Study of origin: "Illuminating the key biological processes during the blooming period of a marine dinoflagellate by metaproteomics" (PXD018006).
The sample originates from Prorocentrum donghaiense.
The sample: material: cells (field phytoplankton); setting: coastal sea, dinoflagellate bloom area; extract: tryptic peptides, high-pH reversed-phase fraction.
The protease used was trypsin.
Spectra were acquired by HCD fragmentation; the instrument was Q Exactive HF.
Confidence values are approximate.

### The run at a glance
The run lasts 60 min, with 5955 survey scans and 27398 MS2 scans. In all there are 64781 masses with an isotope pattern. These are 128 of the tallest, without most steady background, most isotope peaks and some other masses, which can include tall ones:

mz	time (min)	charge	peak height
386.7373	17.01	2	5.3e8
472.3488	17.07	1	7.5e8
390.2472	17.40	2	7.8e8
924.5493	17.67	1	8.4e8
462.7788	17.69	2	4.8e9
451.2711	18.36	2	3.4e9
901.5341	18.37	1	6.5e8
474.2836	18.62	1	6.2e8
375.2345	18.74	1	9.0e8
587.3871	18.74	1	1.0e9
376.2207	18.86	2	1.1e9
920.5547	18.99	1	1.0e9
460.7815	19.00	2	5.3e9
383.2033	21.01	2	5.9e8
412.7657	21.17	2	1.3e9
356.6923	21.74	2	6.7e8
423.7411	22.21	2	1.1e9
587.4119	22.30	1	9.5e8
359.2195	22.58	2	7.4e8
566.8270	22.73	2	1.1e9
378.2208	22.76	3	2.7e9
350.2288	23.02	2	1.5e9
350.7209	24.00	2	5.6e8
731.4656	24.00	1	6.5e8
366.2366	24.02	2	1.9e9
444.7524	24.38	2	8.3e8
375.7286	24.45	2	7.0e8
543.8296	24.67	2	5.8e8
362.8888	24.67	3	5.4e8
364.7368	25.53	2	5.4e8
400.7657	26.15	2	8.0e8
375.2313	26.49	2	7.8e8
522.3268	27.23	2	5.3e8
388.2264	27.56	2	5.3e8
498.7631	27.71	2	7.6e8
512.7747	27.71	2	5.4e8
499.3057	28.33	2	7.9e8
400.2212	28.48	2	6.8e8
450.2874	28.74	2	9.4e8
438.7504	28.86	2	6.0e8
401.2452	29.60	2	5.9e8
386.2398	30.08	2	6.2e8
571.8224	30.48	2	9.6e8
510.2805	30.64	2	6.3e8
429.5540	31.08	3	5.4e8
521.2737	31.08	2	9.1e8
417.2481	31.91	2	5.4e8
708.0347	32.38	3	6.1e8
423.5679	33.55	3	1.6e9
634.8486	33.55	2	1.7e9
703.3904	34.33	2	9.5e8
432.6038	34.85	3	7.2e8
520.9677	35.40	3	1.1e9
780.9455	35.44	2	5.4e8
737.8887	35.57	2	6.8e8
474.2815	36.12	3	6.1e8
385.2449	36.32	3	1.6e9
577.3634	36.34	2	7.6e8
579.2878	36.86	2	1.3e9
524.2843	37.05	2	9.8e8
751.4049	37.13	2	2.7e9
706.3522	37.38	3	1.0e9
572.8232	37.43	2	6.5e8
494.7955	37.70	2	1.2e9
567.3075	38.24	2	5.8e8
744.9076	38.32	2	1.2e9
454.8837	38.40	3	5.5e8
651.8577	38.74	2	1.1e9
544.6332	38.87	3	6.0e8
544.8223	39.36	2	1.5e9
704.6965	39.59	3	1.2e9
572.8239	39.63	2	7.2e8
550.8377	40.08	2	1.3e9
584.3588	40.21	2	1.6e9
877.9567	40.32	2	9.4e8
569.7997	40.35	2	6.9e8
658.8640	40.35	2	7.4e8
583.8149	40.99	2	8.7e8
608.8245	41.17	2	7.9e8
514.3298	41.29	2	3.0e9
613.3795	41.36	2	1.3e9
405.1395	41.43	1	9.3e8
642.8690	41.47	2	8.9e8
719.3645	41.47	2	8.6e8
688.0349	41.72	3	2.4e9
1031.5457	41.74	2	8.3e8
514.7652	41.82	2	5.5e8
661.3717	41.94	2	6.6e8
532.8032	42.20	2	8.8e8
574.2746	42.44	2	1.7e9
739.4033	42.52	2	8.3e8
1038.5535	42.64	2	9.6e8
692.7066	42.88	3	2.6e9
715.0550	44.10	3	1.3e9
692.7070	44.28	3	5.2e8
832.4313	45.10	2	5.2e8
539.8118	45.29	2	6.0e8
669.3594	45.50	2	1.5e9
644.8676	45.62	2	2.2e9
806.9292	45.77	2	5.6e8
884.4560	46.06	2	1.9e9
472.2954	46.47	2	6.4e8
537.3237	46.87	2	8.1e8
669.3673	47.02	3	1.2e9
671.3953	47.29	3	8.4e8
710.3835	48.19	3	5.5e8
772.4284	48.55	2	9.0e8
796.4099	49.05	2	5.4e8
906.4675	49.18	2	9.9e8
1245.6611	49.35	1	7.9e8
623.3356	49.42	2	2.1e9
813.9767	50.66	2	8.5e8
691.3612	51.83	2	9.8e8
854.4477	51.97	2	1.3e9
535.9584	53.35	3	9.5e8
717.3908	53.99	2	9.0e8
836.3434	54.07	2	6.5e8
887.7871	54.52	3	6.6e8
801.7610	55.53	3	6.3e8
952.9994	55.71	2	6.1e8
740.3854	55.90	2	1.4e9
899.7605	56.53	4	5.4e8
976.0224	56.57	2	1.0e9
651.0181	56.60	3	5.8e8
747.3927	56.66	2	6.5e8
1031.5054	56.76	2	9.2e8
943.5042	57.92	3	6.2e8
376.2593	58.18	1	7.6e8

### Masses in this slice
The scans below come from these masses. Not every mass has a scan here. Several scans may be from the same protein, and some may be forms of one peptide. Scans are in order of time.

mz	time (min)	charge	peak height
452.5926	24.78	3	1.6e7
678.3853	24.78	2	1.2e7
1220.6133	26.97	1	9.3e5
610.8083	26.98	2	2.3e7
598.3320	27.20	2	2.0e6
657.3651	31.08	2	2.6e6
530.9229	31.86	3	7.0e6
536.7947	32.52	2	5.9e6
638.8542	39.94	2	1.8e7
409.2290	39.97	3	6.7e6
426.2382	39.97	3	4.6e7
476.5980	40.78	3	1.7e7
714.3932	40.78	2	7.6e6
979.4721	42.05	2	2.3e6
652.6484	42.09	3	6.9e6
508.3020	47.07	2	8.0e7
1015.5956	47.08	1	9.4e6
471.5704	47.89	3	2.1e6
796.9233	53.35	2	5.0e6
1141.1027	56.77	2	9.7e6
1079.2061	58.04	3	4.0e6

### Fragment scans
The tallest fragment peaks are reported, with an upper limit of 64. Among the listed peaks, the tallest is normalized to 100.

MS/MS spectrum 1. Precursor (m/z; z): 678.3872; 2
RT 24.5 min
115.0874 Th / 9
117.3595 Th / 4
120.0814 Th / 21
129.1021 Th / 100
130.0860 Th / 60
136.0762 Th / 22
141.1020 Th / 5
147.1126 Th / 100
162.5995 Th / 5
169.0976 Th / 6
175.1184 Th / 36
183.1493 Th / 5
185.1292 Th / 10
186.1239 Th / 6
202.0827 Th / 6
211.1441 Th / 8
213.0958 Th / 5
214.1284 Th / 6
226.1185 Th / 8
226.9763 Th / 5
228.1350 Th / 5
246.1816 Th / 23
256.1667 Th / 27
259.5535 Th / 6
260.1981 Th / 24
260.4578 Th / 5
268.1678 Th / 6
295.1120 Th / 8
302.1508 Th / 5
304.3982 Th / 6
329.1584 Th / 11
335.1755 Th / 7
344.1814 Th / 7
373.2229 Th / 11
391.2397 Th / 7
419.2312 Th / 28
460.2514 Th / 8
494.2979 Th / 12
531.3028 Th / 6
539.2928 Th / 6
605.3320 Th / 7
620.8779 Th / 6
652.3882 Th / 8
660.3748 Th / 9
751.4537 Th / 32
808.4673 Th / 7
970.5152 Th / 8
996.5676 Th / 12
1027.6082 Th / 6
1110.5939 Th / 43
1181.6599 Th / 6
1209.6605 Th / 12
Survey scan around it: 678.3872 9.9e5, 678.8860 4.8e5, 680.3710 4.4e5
Fragment ions: {"147.11": "y1 +K", "246.18": "y2 +V", "605.33": "y6", "1027.61": "y10", "620.88": "y12++ +GR", "329.16": "b3 +N(+0.98)GR", "539.29": "b5 +PI", "652.39": "b6 +L", "751.45": "b7 +V", "808.47": "b8 +G", "1110.59": "b11 +TSN", "1209.66": "b12 +V", "129.10": "y1-H2O", "130.09": "y1-NH3", "344.18": "y7-NH3++", "1181.66": "a12", "183.15": "internal PI-CO", "202.08": "internal SN", "211.14": "internal PI", "214.13": "internal GR"}
Candidates, best first: {"N(+0.98)GRPILVGTSNVK": 0.99}

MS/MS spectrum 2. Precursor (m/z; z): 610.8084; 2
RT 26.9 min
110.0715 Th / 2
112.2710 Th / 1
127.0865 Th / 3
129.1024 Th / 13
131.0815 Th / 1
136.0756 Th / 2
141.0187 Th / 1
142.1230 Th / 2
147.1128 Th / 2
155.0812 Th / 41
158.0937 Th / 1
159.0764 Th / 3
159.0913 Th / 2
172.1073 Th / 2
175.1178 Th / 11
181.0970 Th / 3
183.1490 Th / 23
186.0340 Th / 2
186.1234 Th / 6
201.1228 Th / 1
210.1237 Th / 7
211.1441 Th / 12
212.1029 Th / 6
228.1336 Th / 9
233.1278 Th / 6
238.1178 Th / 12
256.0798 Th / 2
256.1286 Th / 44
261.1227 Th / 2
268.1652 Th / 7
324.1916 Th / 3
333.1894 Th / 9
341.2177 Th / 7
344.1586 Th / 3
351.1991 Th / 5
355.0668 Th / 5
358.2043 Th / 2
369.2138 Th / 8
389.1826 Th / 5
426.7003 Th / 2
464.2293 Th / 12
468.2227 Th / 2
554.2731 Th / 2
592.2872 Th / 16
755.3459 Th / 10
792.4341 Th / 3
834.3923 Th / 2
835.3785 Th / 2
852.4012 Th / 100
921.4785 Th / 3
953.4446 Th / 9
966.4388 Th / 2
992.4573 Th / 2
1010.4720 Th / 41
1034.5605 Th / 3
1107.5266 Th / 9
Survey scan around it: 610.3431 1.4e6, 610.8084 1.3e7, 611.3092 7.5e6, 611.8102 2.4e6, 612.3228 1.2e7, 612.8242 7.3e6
Fragment ions: {"175.12": "y1 +R", "333.19": "y3 +SA", "464.23": "y4 +M", "592.29": "y5 +Q", "755.35": "y6 +Y", "852.40": "y7 +P", "426.70": "y7++", "953.44": "y8 +T", "1010.47": "y9 +G", "1107.53": "y10 +P", "554.27": "y10++", "211.14": "b2 +LP", "268.17": "b3 +G", "369.21": "b4 +T", "158.09": "y1-NH3", "834.39": "y7-H2O", "835.38": "y7-NH3", "468.22": "y8-H2O++", "992.46": "y9-H2O", "351.20": "b4-H2O", "183.15": "a2", "341.22": "a4", "127.09": "internal PG-CO", "131.08": "internal GT-CO", "155.08": "internal PG", "159.08": "internal GT", "233.13": "internal PY-CO", "238.12": "internal PGT-H2O", "256.13": "internal PGT", "261.12": "internal PY", "389.18": "internal PYQ", "136.08": "Y immonium"}
Candidates, best first: {"LPGTPYQMSAR": 0.99}

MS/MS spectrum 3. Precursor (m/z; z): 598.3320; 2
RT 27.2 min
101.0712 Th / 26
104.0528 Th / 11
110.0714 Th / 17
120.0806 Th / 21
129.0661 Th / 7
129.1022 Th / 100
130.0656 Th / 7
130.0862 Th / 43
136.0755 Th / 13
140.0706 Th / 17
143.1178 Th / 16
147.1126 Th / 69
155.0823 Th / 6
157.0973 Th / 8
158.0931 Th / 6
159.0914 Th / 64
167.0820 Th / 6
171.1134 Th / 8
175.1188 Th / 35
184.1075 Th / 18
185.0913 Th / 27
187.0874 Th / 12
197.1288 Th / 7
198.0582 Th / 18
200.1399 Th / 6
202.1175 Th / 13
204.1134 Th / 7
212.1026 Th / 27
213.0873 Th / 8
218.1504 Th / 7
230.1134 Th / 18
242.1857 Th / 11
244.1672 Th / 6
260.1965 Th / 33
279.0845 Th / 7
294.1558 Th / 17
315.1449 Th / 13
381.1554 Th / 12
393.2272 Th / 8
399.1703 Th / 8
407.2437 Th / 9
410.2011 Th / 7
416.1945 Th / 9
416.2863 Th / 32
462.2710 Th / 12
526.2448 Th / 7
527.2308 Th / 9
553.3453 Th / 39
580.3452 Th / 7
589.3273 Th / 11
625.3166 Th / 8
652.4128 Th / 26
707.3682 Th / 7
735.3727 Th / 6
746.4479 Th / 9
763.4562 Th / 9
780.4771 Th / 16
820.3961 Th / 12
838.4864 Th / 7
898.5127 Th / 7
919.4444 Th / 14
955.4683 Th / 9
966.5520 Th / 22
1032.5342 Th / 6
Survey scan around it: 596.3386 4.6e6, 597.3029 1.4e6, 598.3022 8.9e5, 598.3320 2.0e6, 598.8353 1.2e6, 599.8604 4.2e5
Fragment ions: {"147.11": "y1 +K", "260.20": "y2 +L", "416.29": "y4 +GV", "553.35": "y5 +H", "652.41": "y6 +V", "780.48": "y7 +Q", "966.55": "y8 +W", "230.11": "b2 +QT", "416.19": "b3 +W", "129.10": "y1-H2O", "130.09": "y1-NH3", "242.19": "y2-H2O", "212.10": "b2-H2O", "213.09": "b2-NH3", "399.17": "b3-NH3", "526.24": "b4-H2O", "410.20": "b7-H2O++", "919.44": "b8-NH3", "1032.53": "b9-NH3", "101.07": "a1", "202.12": "a2", "589.33": "precursor-H2O++", "157.10": "internal GV", "294.16": "internal VHG", "315.14": "internal WQ", "393.23": "internal VHGV", "110.07": "H immonium", "159.09": "W immonium"}
Candidates, best first: {"QTWQVHGVLK": 0.99}

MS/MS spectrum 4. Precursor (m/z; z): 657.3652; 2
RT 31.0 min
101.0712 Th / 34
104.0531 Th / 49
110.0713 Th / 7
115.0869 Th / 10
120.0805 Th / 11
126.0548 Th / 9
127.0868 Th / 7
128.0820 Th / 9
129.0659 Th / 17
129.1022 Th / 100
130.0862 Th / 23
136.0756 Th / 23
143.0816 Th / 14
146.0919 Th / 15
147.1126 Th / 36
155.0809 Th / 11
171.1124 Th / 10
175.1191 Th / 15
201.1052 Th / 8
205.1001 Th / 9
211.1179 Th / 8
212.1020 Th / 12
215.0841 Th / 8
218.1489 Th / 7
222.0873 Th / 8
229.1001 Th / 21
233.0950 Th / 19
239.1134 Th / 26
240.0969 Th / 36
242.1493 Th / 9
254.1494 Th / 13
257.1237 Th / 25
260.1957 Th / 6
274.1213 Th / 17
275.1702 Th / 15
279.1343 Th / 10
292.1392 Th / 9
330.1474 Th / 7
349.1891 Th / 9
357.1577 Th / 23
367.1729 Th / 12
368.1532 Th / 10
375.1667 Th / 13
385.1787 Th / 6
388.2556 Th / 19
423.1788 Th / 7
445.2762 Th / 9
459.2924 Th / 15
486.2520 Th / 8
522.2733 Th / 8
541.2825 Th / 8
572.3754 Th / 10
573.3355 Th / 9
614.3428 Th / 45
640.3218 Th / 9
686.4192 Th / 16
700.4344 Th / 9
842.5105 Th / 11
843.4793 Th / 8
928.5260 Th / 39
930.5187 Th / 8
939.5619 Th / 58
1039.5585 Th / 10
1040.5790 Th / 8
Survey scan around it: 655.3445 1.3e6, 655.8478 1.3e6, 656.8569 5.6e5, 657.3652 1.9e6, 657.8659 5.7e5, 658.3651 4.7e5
Fragment ions: {"147.11": "y1 +K", "218.15": "y2 +A", "275.17": "y3 +G", "388.26": "y4 +L", "459.29": "y5 +A", "572.38": "y6 +L", "700.43": "y7 +Q", "928.53": "y9 +PM", "257.12": "b2 +QQ", "385.18": "b3 +Q", "129.10": "y1-H2O", "130.09": "y1-NH3", "1039.56": "y10-NH3", "239.11": "b2-H2O", "240.10": "b2-NH3", "367.17": "b3-H2O", "368.15": "b3-NH3", "101.07": "a1", "242.15": "internal ALG", "357.16": "internal QPM", "541.28": "internal PMQLA", "104.05": "M immonium"}
Candidates, best first: {"QQQPMQLALGAK via the M+1 peak": 0.90}

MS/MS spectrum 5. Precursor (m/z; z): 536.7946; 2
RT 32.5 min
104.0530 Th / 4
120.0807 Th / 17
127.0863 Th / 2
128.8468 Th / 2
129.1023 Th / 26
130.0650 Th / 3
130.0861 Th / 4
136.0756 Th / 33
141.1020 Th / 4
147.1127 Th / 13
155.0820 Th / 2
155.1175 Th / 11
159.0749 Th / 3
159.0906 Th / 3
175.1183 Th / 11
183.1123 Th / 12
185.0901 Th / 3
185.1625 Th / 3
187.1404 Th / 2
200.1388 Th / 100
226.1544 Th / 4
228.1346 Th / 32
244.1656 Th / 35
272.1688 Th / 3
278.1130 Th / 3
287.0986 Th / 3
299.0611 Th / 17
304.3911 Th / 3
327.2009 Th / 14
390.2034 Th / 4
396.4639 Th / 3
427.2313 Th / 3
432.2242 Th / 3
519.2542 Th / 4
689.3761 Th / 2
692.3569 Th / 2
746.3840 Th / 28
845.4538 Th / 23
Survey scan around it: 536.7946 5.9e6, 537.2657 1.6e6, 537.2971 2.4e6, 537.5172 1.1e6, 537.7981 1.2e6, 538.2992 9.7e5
Fragment ions: {"147.11": "y1 +K", "244.17": "y2 +P", "432.22": "y4 +GM", "519.25": "y5 +S", "689.38": "y7 +GI", "746.38": "y8 +G", "845.45": "y9 +V", "228.13": "b2 +NL", "327.20": "b3 +V", "129.10": "y1-H2O", "130.09": "y1-NH3", "226.15": "y2-H2O", "200.14": "a2", "104.05": "M immonium"}
Candidates, best first: {"NLVGGISGMPK": 0.95}

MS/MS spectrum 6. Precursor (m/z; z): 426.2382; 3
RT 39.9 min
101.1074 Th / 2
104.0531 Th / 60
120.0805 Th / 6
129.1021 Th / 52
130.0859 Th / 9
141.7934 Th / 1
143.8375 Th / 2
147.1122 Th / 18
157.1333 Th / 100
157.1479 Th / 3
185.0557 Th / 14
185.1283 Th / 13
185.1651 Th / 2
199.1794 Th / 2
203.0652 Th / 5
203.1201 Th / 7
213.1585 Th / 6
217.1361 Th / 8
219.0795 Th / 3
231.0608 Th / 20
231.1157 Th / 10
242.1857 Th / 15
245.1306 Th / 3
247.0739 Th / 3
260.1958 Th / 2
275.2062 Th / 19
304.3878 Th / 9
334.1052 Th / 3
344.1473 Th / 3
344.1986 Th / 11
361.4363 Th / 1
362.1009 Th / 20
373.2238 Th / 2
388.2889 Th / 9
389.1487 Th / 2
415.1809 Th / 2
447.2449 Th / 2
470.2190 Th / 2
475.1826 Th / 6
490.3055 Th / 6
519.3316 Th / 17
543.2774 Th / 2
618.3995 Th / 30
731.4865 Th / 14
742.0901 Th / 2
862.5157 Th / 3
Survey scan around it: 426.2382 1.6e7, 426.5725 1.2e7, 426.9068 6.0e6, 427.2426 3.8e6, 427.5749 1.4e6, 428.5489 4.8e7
Fragment ions: {"147.11": "y1 +K", "275.21": "y2 +K", "388.29": "y3 +L", "519.33": "y4 +M", "618.40": "y5 +V", "731.49": "y6 +I", "862.52": "y7 +M", "185.13": "b2 +AI", "415.18": "b4 +DD", "129.10": "y1-H2O", "130.09": "y1-NH3", "157.13": "a2", "185.17": "internal IV-CO", "203.07": "internal DD-CO", "203.12": "internal VM-CO", "213.16": "internal IV", "217.14": "internal MI-CO", "219.08": "internal DM-CO", "231.06": "internal DD", "231.12": "internal VM", "242.19": "internal LK", "245.13": "internal MI", "247.07": "internal DM", "344.20": "internal MIV", "362.10": "internal DDM", "373.22": "internal MLK", "475.18": "internal IDDM", "101.11": "K immonium", "104.05": "M immonium"}
Candidates, best first: {"AIDDMIVMLKK": 0.99}

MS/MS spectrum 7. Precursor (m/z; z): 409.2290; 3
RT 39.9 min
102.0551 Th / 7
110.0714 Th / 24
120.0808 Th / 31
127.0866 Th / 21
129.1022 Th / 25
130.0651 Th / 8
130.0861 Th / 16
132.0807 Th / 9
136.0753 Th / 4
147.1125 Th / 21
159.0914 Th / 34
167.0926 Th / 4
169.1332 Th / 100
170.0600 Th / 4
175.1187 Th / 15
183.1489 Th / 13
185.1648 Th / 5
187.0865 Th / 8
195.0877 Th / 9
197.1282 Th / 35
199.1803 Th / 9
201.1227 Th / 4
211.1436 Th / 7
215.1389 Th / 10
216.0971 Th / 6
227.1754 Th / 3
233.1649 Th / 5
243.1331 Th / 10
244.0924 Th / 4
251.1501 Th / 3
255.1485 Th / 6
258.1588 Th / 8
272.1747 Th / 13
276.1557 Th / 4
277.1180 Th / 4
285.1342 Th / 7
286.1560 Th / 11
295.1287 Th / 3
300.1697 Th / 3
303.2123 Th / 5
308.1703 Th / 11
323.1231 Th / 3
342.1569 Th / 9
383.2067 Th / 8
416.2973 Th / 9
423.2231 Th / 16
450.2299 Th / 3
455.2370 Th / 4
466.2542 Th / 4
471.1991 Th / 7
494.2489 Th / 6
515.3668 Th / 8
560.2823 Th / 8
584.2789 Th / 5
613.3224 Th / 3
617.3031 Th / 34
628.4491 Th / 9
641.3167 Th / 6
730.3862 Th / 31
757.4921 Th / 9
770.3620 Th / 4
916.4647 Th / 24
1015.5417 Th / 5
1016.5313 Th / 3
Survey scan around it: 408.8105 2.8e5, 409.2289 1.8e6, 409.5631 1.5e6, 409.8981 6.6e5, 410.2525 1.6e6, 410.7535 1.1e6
Fragment ions: {"147.11": "y1 +K", "276.16": "y2 +E", "423.22": "y3 +F", "560.28": "y4 +H", "617.30": "y5 +G", "730.39": "y6 +L", "916.46": "y7 +W", "1015.54": "y8 +V", "211.14": "b2 +LP", "129.10": "y1-H2O", "130.09": "y1-NH3", "183.15": "a2", "308.17": "internal LGH", "342.16": "internal GHF", "383.21": "internal PVW", "455.24": "internal LGHF", "471.20": "internal GHFE", "494.25": "internal WLGH", "102.06": "E immonium", "110.07": "H immonium", "120.08": "F immonium", "159.09": "W immonium"}
Candidates, best first: {"LPVWLGHFEK": 0.99}

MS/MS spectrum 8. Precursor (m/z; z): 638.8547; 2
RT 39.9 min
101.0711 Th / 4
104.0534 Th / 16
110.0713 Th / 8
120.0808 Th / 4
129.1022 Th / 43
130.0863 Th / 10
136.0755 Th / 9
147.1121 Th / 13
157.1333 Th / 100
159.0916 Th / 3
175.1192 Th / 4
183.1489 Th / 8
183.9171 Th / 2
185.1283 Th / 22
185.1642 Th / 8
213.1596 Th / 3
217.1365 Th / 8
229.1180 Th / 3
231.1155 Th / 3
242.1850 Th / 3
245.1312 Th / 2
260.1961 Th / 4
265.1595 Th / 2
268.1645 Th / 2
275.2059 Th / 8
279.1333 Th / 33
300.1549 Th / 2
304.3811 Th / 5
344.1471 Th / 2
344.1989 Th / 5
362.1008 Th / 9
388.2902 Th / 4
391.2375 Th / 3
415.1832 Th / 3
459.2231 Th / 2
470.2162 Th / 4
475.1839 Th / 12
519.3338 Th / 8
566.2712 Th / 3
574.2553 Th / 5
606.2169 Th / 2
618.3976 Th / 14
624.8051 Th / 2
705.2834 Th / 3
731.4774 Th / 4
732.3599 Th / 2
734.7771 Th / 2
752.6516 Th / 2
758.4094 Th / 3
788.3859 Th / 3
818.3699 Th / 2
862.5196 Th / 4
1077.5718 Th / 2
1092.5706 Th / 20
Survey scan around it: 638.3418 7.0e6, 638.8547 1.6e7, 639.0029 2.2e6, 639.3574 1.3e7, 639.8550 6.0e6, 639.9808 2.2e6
Same neutral mass as scan 6, at another charge and at about the same time. Shared peaks include that scan's b4, y1, y2, y3, y4, y5, y6 and y7.
Fragment ions: {"147.11": "y1 +K", "275.21": "y2 +K", "388.29": "y3 +L", "519.33": "y4 +M", "618.40": "y5 +V", "731.48": "y6 +I", "862.52": "y7 +M", "1092.57": "y9 +DD", "185.13": "b2 +AI", "300.15": "b3 +D", "415.18": "b4 +D", "129.10": "y1-H2O", "130.09": "y1-NH3", "157.13": "a2", "185.16": "internal IV-CO", "213.16": "internal IV", "217.14": "internal MI-CO", "229.12": "internal ID", "231.12": "internal VM", "242.19": "internal LK", "245.13": "internal MI", "344.20": "internal MIV", "362.10": "internal DDM", "459.22": "internal DMIV", "475.18": "internal IDDM", "104.05": "M immonium"}
Candidates, best first: {"AIDDMIVMLKK": 0.99}

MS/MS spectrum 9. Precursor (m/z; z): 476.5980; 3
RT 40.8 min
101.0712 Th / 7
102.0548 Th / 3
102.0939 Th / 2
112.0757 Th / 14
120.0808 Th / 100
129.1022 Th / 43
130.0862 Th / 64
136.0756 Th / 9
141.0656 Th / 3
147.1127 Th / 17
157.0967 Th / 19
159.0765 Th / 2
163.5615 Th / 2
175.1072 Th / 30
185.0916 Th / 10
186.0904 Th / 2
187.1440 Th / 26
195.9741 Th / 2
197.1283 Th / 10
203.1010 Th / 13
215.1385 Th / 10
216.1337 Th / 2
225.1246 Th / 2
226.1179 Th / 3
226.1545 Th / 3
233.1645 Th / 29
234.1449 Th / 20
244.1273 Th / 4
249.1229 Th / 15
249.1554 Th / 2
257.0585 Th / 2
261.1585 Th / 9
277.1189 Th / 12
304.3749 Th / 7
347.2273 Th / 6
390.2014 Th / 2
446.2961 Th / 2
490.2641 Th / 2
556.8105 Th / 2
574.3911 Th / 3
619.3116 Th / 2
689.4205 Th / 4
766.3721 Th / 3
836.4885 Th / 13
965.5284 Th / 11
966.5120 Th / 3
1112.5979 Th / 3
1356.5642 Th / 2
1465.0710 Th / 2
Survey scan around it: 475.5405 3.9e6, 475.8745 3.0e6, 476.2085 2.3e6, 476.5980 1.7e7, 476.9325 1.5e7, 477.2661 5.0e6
Fragment ions: {"147.11": "y1 +K", "234.14": "y2 +S", "347.23": "y3 +I", "446.30": "y4 +V", "574.39": "y5 +K", "689.42": "y6 +D", "836.49": "y7 +F", "965.53": "y8 +E", "1112.60": "y9 +F", "203.10": "b2 +TT", "129.10": "y1-H2O", "130.09": "y1-NH3", "216.13": "y2-H2O", "215.14": "y4-NH3++", "185.09": "b2-H2O", "175.11": "a2", "233.16": "internal LF-CO", "244.13": "internal DK", "249.12": "internal FE-CO", "261.16": "internal LF", "277.12": "internal FE", "390.20": "internal LFE", "490.26": "internal FDKV", "102.05": "E immonium", "120.08": "F immonium"}
Candidates, best first: {"TTLFEFDKVISK": 0.99}

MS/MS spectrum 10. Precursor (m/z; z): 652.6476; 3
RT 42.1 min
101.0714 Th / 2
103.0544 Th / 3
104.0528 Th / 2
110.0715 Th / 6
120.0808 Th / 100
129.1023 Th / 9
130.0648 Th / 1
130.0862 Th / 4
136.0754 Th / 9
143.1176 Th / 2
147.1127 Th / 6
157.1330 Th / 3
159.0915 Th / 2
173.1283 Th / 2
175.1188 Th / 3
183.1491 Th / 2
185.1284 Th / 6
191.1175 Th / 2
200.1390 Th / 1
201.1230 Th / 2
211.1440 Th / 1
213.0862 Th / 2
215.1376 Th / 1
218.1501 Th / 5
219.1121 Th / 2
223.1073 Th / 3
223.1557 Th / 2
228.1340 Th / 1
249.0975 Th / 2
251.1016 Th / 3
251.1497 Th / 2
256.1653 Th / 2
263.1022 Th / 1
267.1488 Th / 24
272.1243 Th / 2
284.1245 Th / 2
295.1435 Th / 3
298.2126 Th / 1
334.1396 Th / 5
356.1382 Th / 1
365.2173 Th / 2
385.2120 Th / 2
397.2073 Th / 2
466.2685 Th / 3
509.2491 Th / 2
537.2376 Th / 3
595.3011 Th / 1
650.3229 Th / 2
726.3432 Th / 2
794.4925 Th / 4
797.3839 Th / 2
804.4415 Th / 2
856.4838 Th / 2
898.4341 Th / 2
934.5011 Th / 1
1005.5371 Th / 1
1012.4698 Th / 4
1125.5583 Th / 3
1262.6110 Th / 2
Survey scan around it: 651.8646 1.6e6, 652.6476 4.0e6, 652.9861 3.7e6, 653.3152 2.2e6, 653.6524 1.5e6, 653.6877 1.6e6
Fragment ions: {"147.11": "y1 +K", "218.15": "y2 +A", "365.22": "y3 +F", "466.27": "y4 +T", "595.30": "y5 +E", "726.34": "y6 +M", "797.38": "y7 +A", "898.43": "y8 +T", "1012.47": "y9 +N", "1125.56": "y10 +I", "1262.61": "y11 +H", "295.14": "b2 +FF", "129.10": "y1-H2O", "130.09": "y1-NH3", "200.14": "y2-H2O", "201.12": "y2-NH3", "267.15": "a2", "191.12": "internal FA-CO", "219.11": "internal FA", "223.16": "internal HI-CO", "228.13": "internal VQ", "251.15": "internal HI", "263.10": "internal FD", "272.12": "internal DGV", "101.07": "Q immonium", "104.05": "M immonium", "110.07": "H immonium", "120.08": "F immonium"}
Candidates, best first: {"FFDGVQHINTAMETFAK": 0.99}

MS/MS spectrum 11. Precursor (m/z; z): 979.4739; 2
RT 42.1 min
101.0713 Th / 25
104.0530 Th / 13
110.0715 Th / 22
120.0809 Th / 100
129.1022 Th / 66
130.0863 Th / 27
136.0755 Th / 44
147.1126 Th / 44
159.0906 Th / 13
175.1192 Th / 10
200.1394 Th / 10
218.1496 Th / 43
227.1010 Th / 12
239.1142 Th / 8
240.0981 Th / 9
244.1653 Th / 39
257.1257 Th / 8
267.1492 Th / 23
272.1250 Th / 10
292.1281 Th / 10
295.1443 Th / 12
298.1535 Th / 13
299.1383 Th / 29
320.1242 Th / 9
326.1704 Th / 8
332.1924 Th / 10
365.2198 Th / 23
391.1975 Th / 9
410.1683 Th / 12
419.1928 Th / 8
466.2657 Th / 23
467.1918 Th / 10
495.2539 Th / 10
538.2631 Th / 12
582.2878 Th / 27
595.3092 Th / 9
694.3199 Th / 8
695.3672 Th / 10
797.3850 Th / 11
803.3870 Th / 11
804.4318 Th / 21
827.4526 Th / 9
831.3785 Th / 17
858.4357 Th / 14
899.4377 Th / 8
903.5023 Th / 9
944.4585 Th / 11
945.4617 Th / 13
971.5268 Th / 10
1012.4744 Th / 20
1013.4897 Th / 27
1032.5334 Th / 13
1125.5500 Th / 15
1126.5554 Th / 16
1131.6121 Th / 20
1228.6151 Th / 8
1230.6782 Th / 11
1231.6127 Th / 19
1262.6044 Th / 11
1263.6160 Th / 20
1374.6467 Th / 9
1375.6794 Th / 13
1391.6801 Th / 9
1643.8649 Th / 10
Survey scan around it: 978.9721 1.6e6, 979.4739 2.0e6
Fragment ions: {"147.11": "y1 +K", "218.15": "y2 +A", "365.22": "y3 +F", "466.27": "y4 +T", "595.31": "y5 +E", "797.39": "y7 +AM", "1012.47": "y9 +NT", "1125.55": "y10 +I", "1262.60": "y11 +H", "295.14": "b2 +FF", "410.17": "b3 +D", "467.19": "b4 +G", "694.32": "b6 +VQ", "831.38": "b7 +H", "944.46": "b8 +I", "129.10": "y1-H2O", "130.09": "y1-NH3", "200.14": "y2-H2O", "267.15": "a2", "803.39": "a7", "272.13": "internal DGV", "320.12": "internal FDG", "419.19": "internal FDGV", "101.07": "Q immonium", "104.05": "M immonium", "110.07": "H immonium", "120.08": "F immonium", "945.46": "b8 isotope", "1126.56": "y10 isotope", "1263.62": "y11 isotope"}
Candidates, best first: {"FFDGVQHINTAMETFAK via the M+2 peak": 0.99}

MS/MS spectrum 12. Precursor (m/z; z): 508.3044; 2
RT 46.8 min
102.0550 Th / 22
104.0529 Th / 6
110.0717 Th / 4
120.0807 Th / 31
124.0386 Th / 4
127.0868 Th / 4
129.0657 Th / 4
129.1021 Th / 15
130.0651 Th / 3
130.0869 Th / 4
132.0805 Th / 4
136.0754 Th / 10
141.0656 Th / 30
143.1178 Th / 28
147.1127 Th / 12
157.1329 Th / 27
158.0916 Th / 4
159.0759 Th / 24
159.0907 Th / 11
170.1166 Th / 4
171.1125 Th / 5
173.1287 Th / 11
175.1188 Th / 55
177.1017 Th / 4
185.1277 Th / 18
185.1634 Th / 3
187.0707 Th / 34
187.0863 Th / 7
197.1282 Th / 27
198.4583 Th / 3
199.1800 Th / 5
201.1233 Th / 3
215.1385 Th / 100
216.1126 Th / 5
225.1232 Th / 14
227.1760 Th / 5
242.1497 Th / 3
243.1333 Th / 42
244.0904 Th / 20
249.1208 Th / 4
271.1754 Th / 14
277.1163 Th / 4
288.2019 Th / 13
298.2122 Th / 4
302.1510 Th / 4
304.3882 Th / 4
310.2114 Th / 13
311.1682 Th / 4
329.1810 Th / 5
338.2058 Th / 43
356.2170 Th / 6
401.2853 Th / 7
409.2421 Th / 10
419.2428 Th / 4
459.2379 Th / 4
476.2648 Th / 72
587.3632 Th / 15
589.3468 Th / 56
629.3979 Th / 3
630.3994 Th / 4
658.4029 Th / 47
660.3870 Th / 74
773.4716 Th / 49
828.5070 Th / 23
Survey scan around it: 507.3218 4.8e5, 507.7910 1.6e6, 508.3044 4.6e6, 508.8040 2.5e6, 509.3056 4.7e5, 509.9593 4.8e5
Fragment ions: {"175.12": "y1 +R", "288.20": "y2 +L", "419.24": "y3 +M", "476.26": "y4 +G", "589.35": "y5 +L", "660.39": "y6 +A", "773.47": "y7 +L", "243.13": "b2 +EL", "356.22": "b3 +L", "158.09": "y1-NH3", "271.18": "y2-NH3", "459.24": "y4-NH3", "225.12": "b2-H2O", "338.21": "b3-H2O", "409.24": "b4-H2O", "102.06": "a1", "215.14": "a2", "143.12": "internal LG-CO", "157.13": "internal LA-CO", "171.11": "internal LG", "185.13": "internal LA", "199.18": "internal LL-CO", "227.18": "internal LL", "242.15": "internal ALG", "298.21": "internal LLA", "302.15": "internal LGM", "104.05": "M immonium"}
Candidates, best first: {"ELLALGMLR": 0.99}

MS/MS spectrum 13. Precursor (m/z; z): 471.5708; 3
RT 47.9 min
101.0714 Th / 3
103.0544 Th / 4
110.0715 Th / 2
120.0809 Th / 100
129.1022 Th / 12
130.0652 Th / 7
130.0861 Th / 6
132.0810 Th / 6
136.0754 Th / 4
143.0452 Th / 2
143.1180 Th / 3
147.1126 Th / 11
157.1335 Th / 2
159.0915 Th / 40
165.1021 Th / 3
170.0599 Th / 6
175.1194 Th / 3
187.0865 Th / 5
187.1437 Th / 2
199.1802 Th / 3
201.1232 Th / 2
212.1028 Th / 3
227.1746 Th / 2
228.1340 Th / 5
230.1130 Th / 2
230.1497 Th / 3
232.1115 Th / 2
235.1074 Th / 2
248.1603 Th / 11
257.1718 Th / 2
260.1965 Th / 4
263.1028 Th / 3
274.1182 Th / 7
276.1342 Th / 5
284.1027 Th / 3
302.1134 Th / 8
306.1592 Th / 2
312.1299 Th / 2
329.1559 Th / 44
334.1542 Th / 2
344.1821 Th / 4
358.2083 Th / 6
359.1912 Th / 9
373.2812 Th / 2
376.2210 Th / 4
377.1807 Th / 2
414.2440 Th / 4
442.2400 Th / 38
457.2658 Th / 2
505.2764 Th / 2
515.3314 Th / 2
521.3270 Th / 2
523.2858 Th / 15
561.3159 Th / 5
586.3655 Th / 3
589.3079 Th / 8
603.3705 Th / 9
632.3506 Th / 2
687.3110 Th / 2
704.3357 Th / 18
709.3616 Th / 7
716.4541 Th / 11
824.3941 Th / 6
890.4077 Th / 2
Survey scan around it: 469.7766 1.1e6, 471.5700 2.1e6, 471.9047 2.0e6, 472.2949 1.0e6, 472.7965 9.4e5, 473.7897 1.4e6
Fragment ions: {"147.11": "y1 +K", "248.16": "y2 +T", "376.22": "y3 +Q", "523.29": "y4 +F", "709.36": "y5 +W", "824.39": "y6 +D", "329.16": "b3 +RGD", "442.24": "b4 +L", "589.31": "b5 +F", "704.34": "b6 +D", "890.41": "b7 +W", "129.10": "y1-H2O", "130.09": "y1-NH3", "230.15": "y2-H2O", "358.21": "y3-H2O", "359.19": "y3-NH3", "505.28": "y4-H2O", "312.13": "b3-NH3", "687.31": "b6-NH3", "414.24": "a4", "561.32": "a5", "212.10": "internal QT-H2O", "230.11": "internal QT", "235.11": "internal FD-CO", "263.10": "internal FD", "274.12": "internal DW-CO", "276.13": "internal FQ", "302.11": "internal DW", "306.16": "internal WF-CO", "334.15": "internal WF", "377.18": "internal FQT", "101.07": "Q immonium", "120.08": "F immonium", "159.09": "W immonium"}
Candidates, best first: {"RGDLFDWFQTK": 0.99}

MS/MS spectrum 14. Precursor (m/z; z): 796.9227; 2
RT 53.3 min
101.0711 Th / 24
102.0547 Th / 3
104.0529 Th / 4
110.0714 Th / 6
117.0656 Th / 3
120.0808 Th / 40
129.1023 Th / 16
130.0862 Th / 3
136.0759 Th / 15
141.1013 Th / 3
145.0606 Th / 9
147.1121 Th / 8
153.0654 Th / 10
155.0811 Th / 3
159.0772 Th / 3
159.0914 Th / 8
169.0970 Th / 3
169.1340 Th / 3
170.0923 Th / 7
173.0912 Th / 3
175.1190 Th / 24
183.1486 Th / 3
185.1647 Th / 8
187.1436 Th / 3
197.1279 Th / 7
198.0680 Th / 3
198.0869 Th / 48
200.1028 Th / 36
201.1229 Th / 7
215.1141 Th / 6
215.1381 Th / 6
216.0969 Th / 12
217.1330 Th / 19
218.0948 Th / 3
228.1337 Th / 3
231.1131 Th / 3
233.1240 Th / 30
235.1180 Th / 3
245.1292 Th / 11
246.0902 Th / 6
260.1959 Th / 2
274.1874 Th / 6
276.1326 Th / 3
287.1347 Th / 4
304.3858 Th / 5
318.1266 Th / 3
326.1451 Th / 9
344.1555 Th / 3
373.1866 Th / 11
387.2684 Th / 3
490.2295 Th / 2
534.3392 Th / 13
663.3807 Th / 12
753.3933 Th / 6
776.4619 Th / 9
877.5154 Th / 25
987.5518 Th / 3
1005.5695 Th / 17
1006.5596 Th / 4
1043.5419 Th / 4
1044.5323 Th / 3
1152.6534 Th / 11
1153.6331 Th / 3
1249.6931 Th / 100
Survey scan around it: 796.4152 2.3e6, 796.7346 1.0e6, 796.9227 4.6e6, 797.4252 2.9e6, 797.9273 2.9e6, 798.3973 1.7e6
Fragment ions: {"175.12": "y1 +R", "274.19": "y2 +V", "387.27": "y3 +L", "534.34": "y4 +F", "663.38": "y5 +E", "776.46": "y6 +L", "877.52": "y7 +T", "1005.57": "y8 +Q", "1249.69": "y10 +PF", "145.06": "b2 +GS", "216.10": "b3 +A", "344.16": "b4 +Q", "987.55": "y8-H2O", "198.09": "b3-H2O", "326.15": "b4-H2O", "117.07": "a2", "159.08": "internal SA", "187.14": "internal TL-CO", "197.13": "internal TL-H2O", "200.10": "internal AQ", "215.14": "internal TL", "217.13": "internal PF-CO", "245.13": "internal PF", "276.13": "internal FQ", "287.13": "internal SAQ", "373.19": "internal QPF", "101.07": "Q immonium", "102.05": "E immonium", "120.08": "F immonium"}
Candidates, best first: {"GSAQPFQTLEFLVR": 0.99}

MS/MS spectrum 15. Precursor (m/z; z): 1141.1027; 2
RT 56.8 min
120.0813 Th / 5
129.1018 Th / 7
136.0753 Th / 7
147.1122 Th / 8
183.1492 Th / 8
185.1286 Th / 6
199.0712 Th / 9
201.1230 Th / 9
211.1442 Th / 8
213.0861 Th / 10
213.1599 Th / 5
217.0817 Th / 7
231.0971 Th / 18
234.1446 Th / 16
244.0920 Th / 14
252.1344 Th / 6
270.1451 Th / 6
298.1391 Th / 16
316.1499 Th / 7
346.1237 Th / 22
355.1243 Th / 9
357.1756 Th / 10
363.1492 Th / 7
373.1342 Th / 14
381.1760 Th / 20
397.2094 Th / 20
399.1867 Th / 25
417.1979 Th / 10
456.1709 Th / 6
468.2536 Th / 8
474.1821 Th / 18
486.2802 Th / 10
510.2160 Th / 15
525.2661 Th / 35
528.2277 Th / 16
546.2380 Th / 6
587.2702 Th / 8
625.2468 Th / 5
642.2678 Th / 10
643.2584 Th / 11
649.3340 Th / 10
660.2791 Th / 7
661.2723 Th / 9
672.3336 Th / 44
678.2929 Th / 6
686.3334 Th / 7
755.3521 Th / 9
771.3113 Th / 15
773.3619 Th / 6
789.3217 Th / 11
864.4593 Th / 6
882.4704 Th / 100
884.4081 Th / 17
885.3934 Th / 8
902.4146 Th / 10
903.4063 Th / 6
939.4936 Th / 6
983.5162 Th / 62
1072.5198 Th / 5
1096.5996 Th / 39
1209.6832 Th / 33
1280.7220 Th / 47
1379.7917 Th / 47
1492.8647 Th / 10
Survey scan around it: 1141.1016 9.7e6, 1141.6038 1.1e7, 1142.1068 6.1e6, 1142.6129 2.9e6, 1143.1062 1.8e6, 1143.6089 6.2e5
Fragment ions: {"147.11": "y1 +K", "234.14": "y2 +S", "397.21": "y3 +Y", "525.27": "y5 +GA", "672.33": "y6 +F", "882.47": "y8 +PI", "983.52": "y9 +T", "1096.60": "y10 +L", "1209.68": "y11 +L", "1280.72": "y12 +A", "1379.79": "y13 +V", "1492.86": "y14 +I", "217.08": "b2 +ES", "316.15": "b3 +V", "417.20": "b4 +T", "546.24": "b5 +E", "661.27": "b6 +D", "789.32": "b7 +Q", "902.41": "b8 +I", "1072.52": "b10 +VA", "129.10": "y1-H2O", "864.46": "y8-H2O", "199.07": "b2-H2O", "298.14": "b3-H2O", "399.19": "b4-H2O", "528.23": "b5-H2O", "643.26": "b6-H2O", "771.31": "b7-H2O", "884.41": "b8-H2O", "885.39": "b8-NH3", "183.15": "internal PI-CO", "185.13": "internal AL", "201.12": "internal VT", "211.14": "internal PI", "213.09": "internal TE-H2O", "213.16": "internal IV", "231.10": "internal TE", "244.09": "internal DQ", "346.12": "internal TED", "355.12": "internal EDQ-H2O", "357.18": "internal DQI", "373.13": "internal EDQ", "474.18": "internal TEDQ", "649.33": "internal PIFGAY", "120.08": "F immonium", "136.08": "Y immonium"}
Candidates, best first: {"ESVTEDQIVALLTPIFGAYSK": 0.99}

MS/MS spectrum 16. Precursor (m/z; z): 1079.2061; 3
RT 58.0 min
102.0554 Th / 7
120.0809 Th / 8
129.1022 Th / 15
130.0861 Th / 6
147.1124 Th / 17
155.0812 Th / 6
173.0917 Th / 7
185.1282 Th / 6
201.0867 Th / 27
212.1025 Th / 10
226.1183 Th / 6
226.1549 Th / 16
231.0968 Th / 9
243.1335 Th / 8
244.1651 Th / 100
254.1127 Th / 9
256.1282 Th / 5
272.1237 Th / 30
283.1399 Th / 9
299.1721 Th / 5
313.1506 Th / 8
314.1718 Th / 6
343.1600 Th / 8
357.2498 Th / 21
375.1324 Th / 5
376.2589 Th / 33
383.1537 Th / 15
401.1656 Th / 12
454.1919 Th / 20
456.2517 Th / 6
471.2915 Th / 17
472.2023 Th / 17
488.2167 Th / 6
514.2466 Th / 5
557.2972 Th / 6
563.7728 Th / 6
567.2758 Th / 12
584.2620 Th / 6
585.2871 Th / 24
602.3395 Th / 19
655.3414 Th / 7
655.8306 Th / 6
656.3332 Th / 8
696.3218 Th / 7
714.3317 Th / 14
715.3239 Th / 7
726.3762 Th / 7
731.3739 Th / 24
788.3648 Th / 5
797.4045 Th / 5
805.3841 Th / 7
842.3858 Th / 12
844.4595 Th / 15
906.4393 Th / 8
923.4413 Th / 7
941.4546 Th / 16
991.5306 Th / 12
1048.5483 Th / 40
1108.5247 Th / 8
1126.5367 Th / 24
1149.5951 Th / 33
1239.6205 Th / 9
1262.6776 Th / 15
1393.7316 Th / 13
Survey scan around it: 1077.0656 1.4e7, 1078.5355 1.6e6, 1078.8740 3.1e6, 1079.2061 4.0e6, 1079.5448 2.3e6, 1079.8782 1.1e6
Fragment ions: {"147.11": "y1 +K", "244.17": "y2 +P", "357.25": "y3 +L", "471.29": "y4 +N", "731.37": "y6 +EM", "844.46": "y7 +L", "991.53": "y8 +F", "1048.55": "y9 +G", "1149.60": "y10 +T", "1262.68": "y11 +L", "1393.73": "y12 +M", "201.09": "b2 +EA", "272.12": "b3 +A", "401.17": "b4 +E", "472.20": "b5 +A", "585.29": "b6 +L", "714.33": "b7 +E", "842.39": "b8 +Q", "941.45": "b9 +V", "1126.54": "b11 +NA", "1239.62": "b12 +I", "129.10": "y1-H2O", "130.09": "y1-NH3", "226.15": "y2-H2O", "254.11": "b3-H2O", "383.15": "b4-H2O", "454.19": "b5-H2O", "567.28": "b6-H2O", "696.32": "b7-H2O", "923.44": "b9-H2O", "1108.52": "b11-H2O", "102.06": "a1", "173.09": "a2", "185.13": "internal AL", "231.10": "internal TE", "243.13": "internal LE", "299.17": "internal NAI", "314.17": "internal EAL", "343.16": "internal AAEA", "375.13": "internal EMN", "488.22": "internal LEMN", "120.08": "F immonium"}
Candidates, best first: {"EAAEALEQVNAIAAGTATEMLTGFLEMNLPK via the M+2 peak": 0.99}

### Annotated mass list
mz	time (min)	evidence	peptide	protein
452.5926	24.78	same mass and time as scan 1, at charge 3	N(+0.98)GRPILVGTSNVK	SecA family profile domain-containing protein (A0ABN9VXD9)
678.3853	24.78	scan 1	N(+0.98)GRPILVGTSNVK	SecA family profile domain-containing protein (A0ABN9VXD9)
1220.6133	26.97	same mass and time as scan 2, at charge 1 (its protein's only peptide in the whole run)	LPGTPYQMSAR	Kinetochore protein SPC25 (A0ABN9X7J2) (rests on one peptide)
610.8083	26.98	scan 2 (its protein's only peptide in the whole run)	LPGTPYQMSAR	Kinetochore protein SPC25 (A0ABN9X7J2) (rests on one peptide)
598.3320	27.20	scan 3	QTWQVHGVLK	Flavodoxin-like domain-containing protein (A0ABN9S7V0)
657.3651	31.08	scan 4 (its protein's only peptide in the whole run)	QQQPMQLALGAK via the M+1 peak	Uncharacterized protein (A0ABN9W6R6) (rests on one peptide)
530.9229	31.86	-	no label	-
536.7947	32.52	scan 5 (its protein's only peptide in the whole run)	NLVGGISGMPK	Uncharacterized protein (A0ABN9RWR0) (rests on one peptide)
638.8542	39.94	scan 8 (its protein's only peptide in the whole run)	AIDDMIVMLKK	Uncharacterized protein (A0ABN9T7N3) (rests on one peptide)
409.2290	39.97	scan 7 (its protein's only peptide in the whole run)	LPVWLGHFEK	Calmodulin (A0ABN9WNJ5) (rests on one peptide)
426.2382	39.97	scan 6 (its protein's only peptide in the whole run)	AIDDMIVMLKK	Uncharacterized protein (A0ABN9T7N3) (rests on one peptide)
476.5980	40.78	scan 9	TTLFEFDKVISK	SecA family profile domain-containing protein (A0ABN9VXD9)
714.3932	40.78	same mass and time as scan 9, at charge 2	TTLFEFDKVISK	SecA family profile domain-containing protein (A0ABN9VXD9)
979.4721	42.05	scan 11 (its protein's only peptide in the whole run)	FFDGVQHINTAMETFAK via the M+2 peak	CobW/HypB/UreG nucleotide-binding domain-containing protein (A0ABN9UMG1) (rests on one peptide)
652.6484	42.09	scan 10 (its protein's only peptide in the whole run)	FFDGVQHINTAMETFAK	CobW/HypB/UreG nucleotide-binding domain-containing protein (A0ABN9UMG1) (rests on one peptide)
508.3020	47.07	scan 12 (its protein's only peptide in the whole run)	ELLALGMLR	C3H1-type domain-containing protein (A0ABN9UUR0) (rests on one peptide)
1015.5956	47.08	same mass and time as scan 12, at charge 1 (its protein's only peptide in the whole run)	ELLALGMLR	C3H1-type domain-containing protein (A0ABN9UUR0) (rests on one peptide)
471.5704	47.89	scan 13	RGDLFDWFQTK	Flavodoxin-like domain-containing protein (A0ABN9S7V0)
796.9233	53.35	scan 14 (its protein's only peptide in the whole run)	GSAQPFQTLEFLVR	Guanylate-binding protein N-terminal domain-containing protein (A0ABN9W9K2) (rests on one peptide)
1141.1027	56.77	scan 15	ESVTEDQIVALLTPIFGAYSK	Flavodoxin-like domain-containing protein (A0ABN9S7V0)
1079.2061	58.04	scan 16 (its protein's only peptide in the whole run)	EAAEALEQVNAIAAGTATEMLTGFLEMNLPK via the M+2 peak	Nucleolar protein 58/56 N-terminal domain-containing protein (A0ABN9T5K4) (rests on one peptide)

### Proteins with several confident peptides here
- Scans 1 and 9: 2 peptides of SecA family profile domain-containing protein (PCOR1329_LOCUS61387, A0ABN9VXD9, Prorocentrum cordatum). These scans cover residues 177-189 and 459-470 of its 652 residues.
- Scans 3, 13 and 15: 3 peptides of Flavodoxin-like domain-containing protein (PCOR1329_LOCUS27007, A0ABN9S7V0, Prorocentrum cordatum). These scans cover residues 425-434, 661-671 and 842-862 of its 895 residues.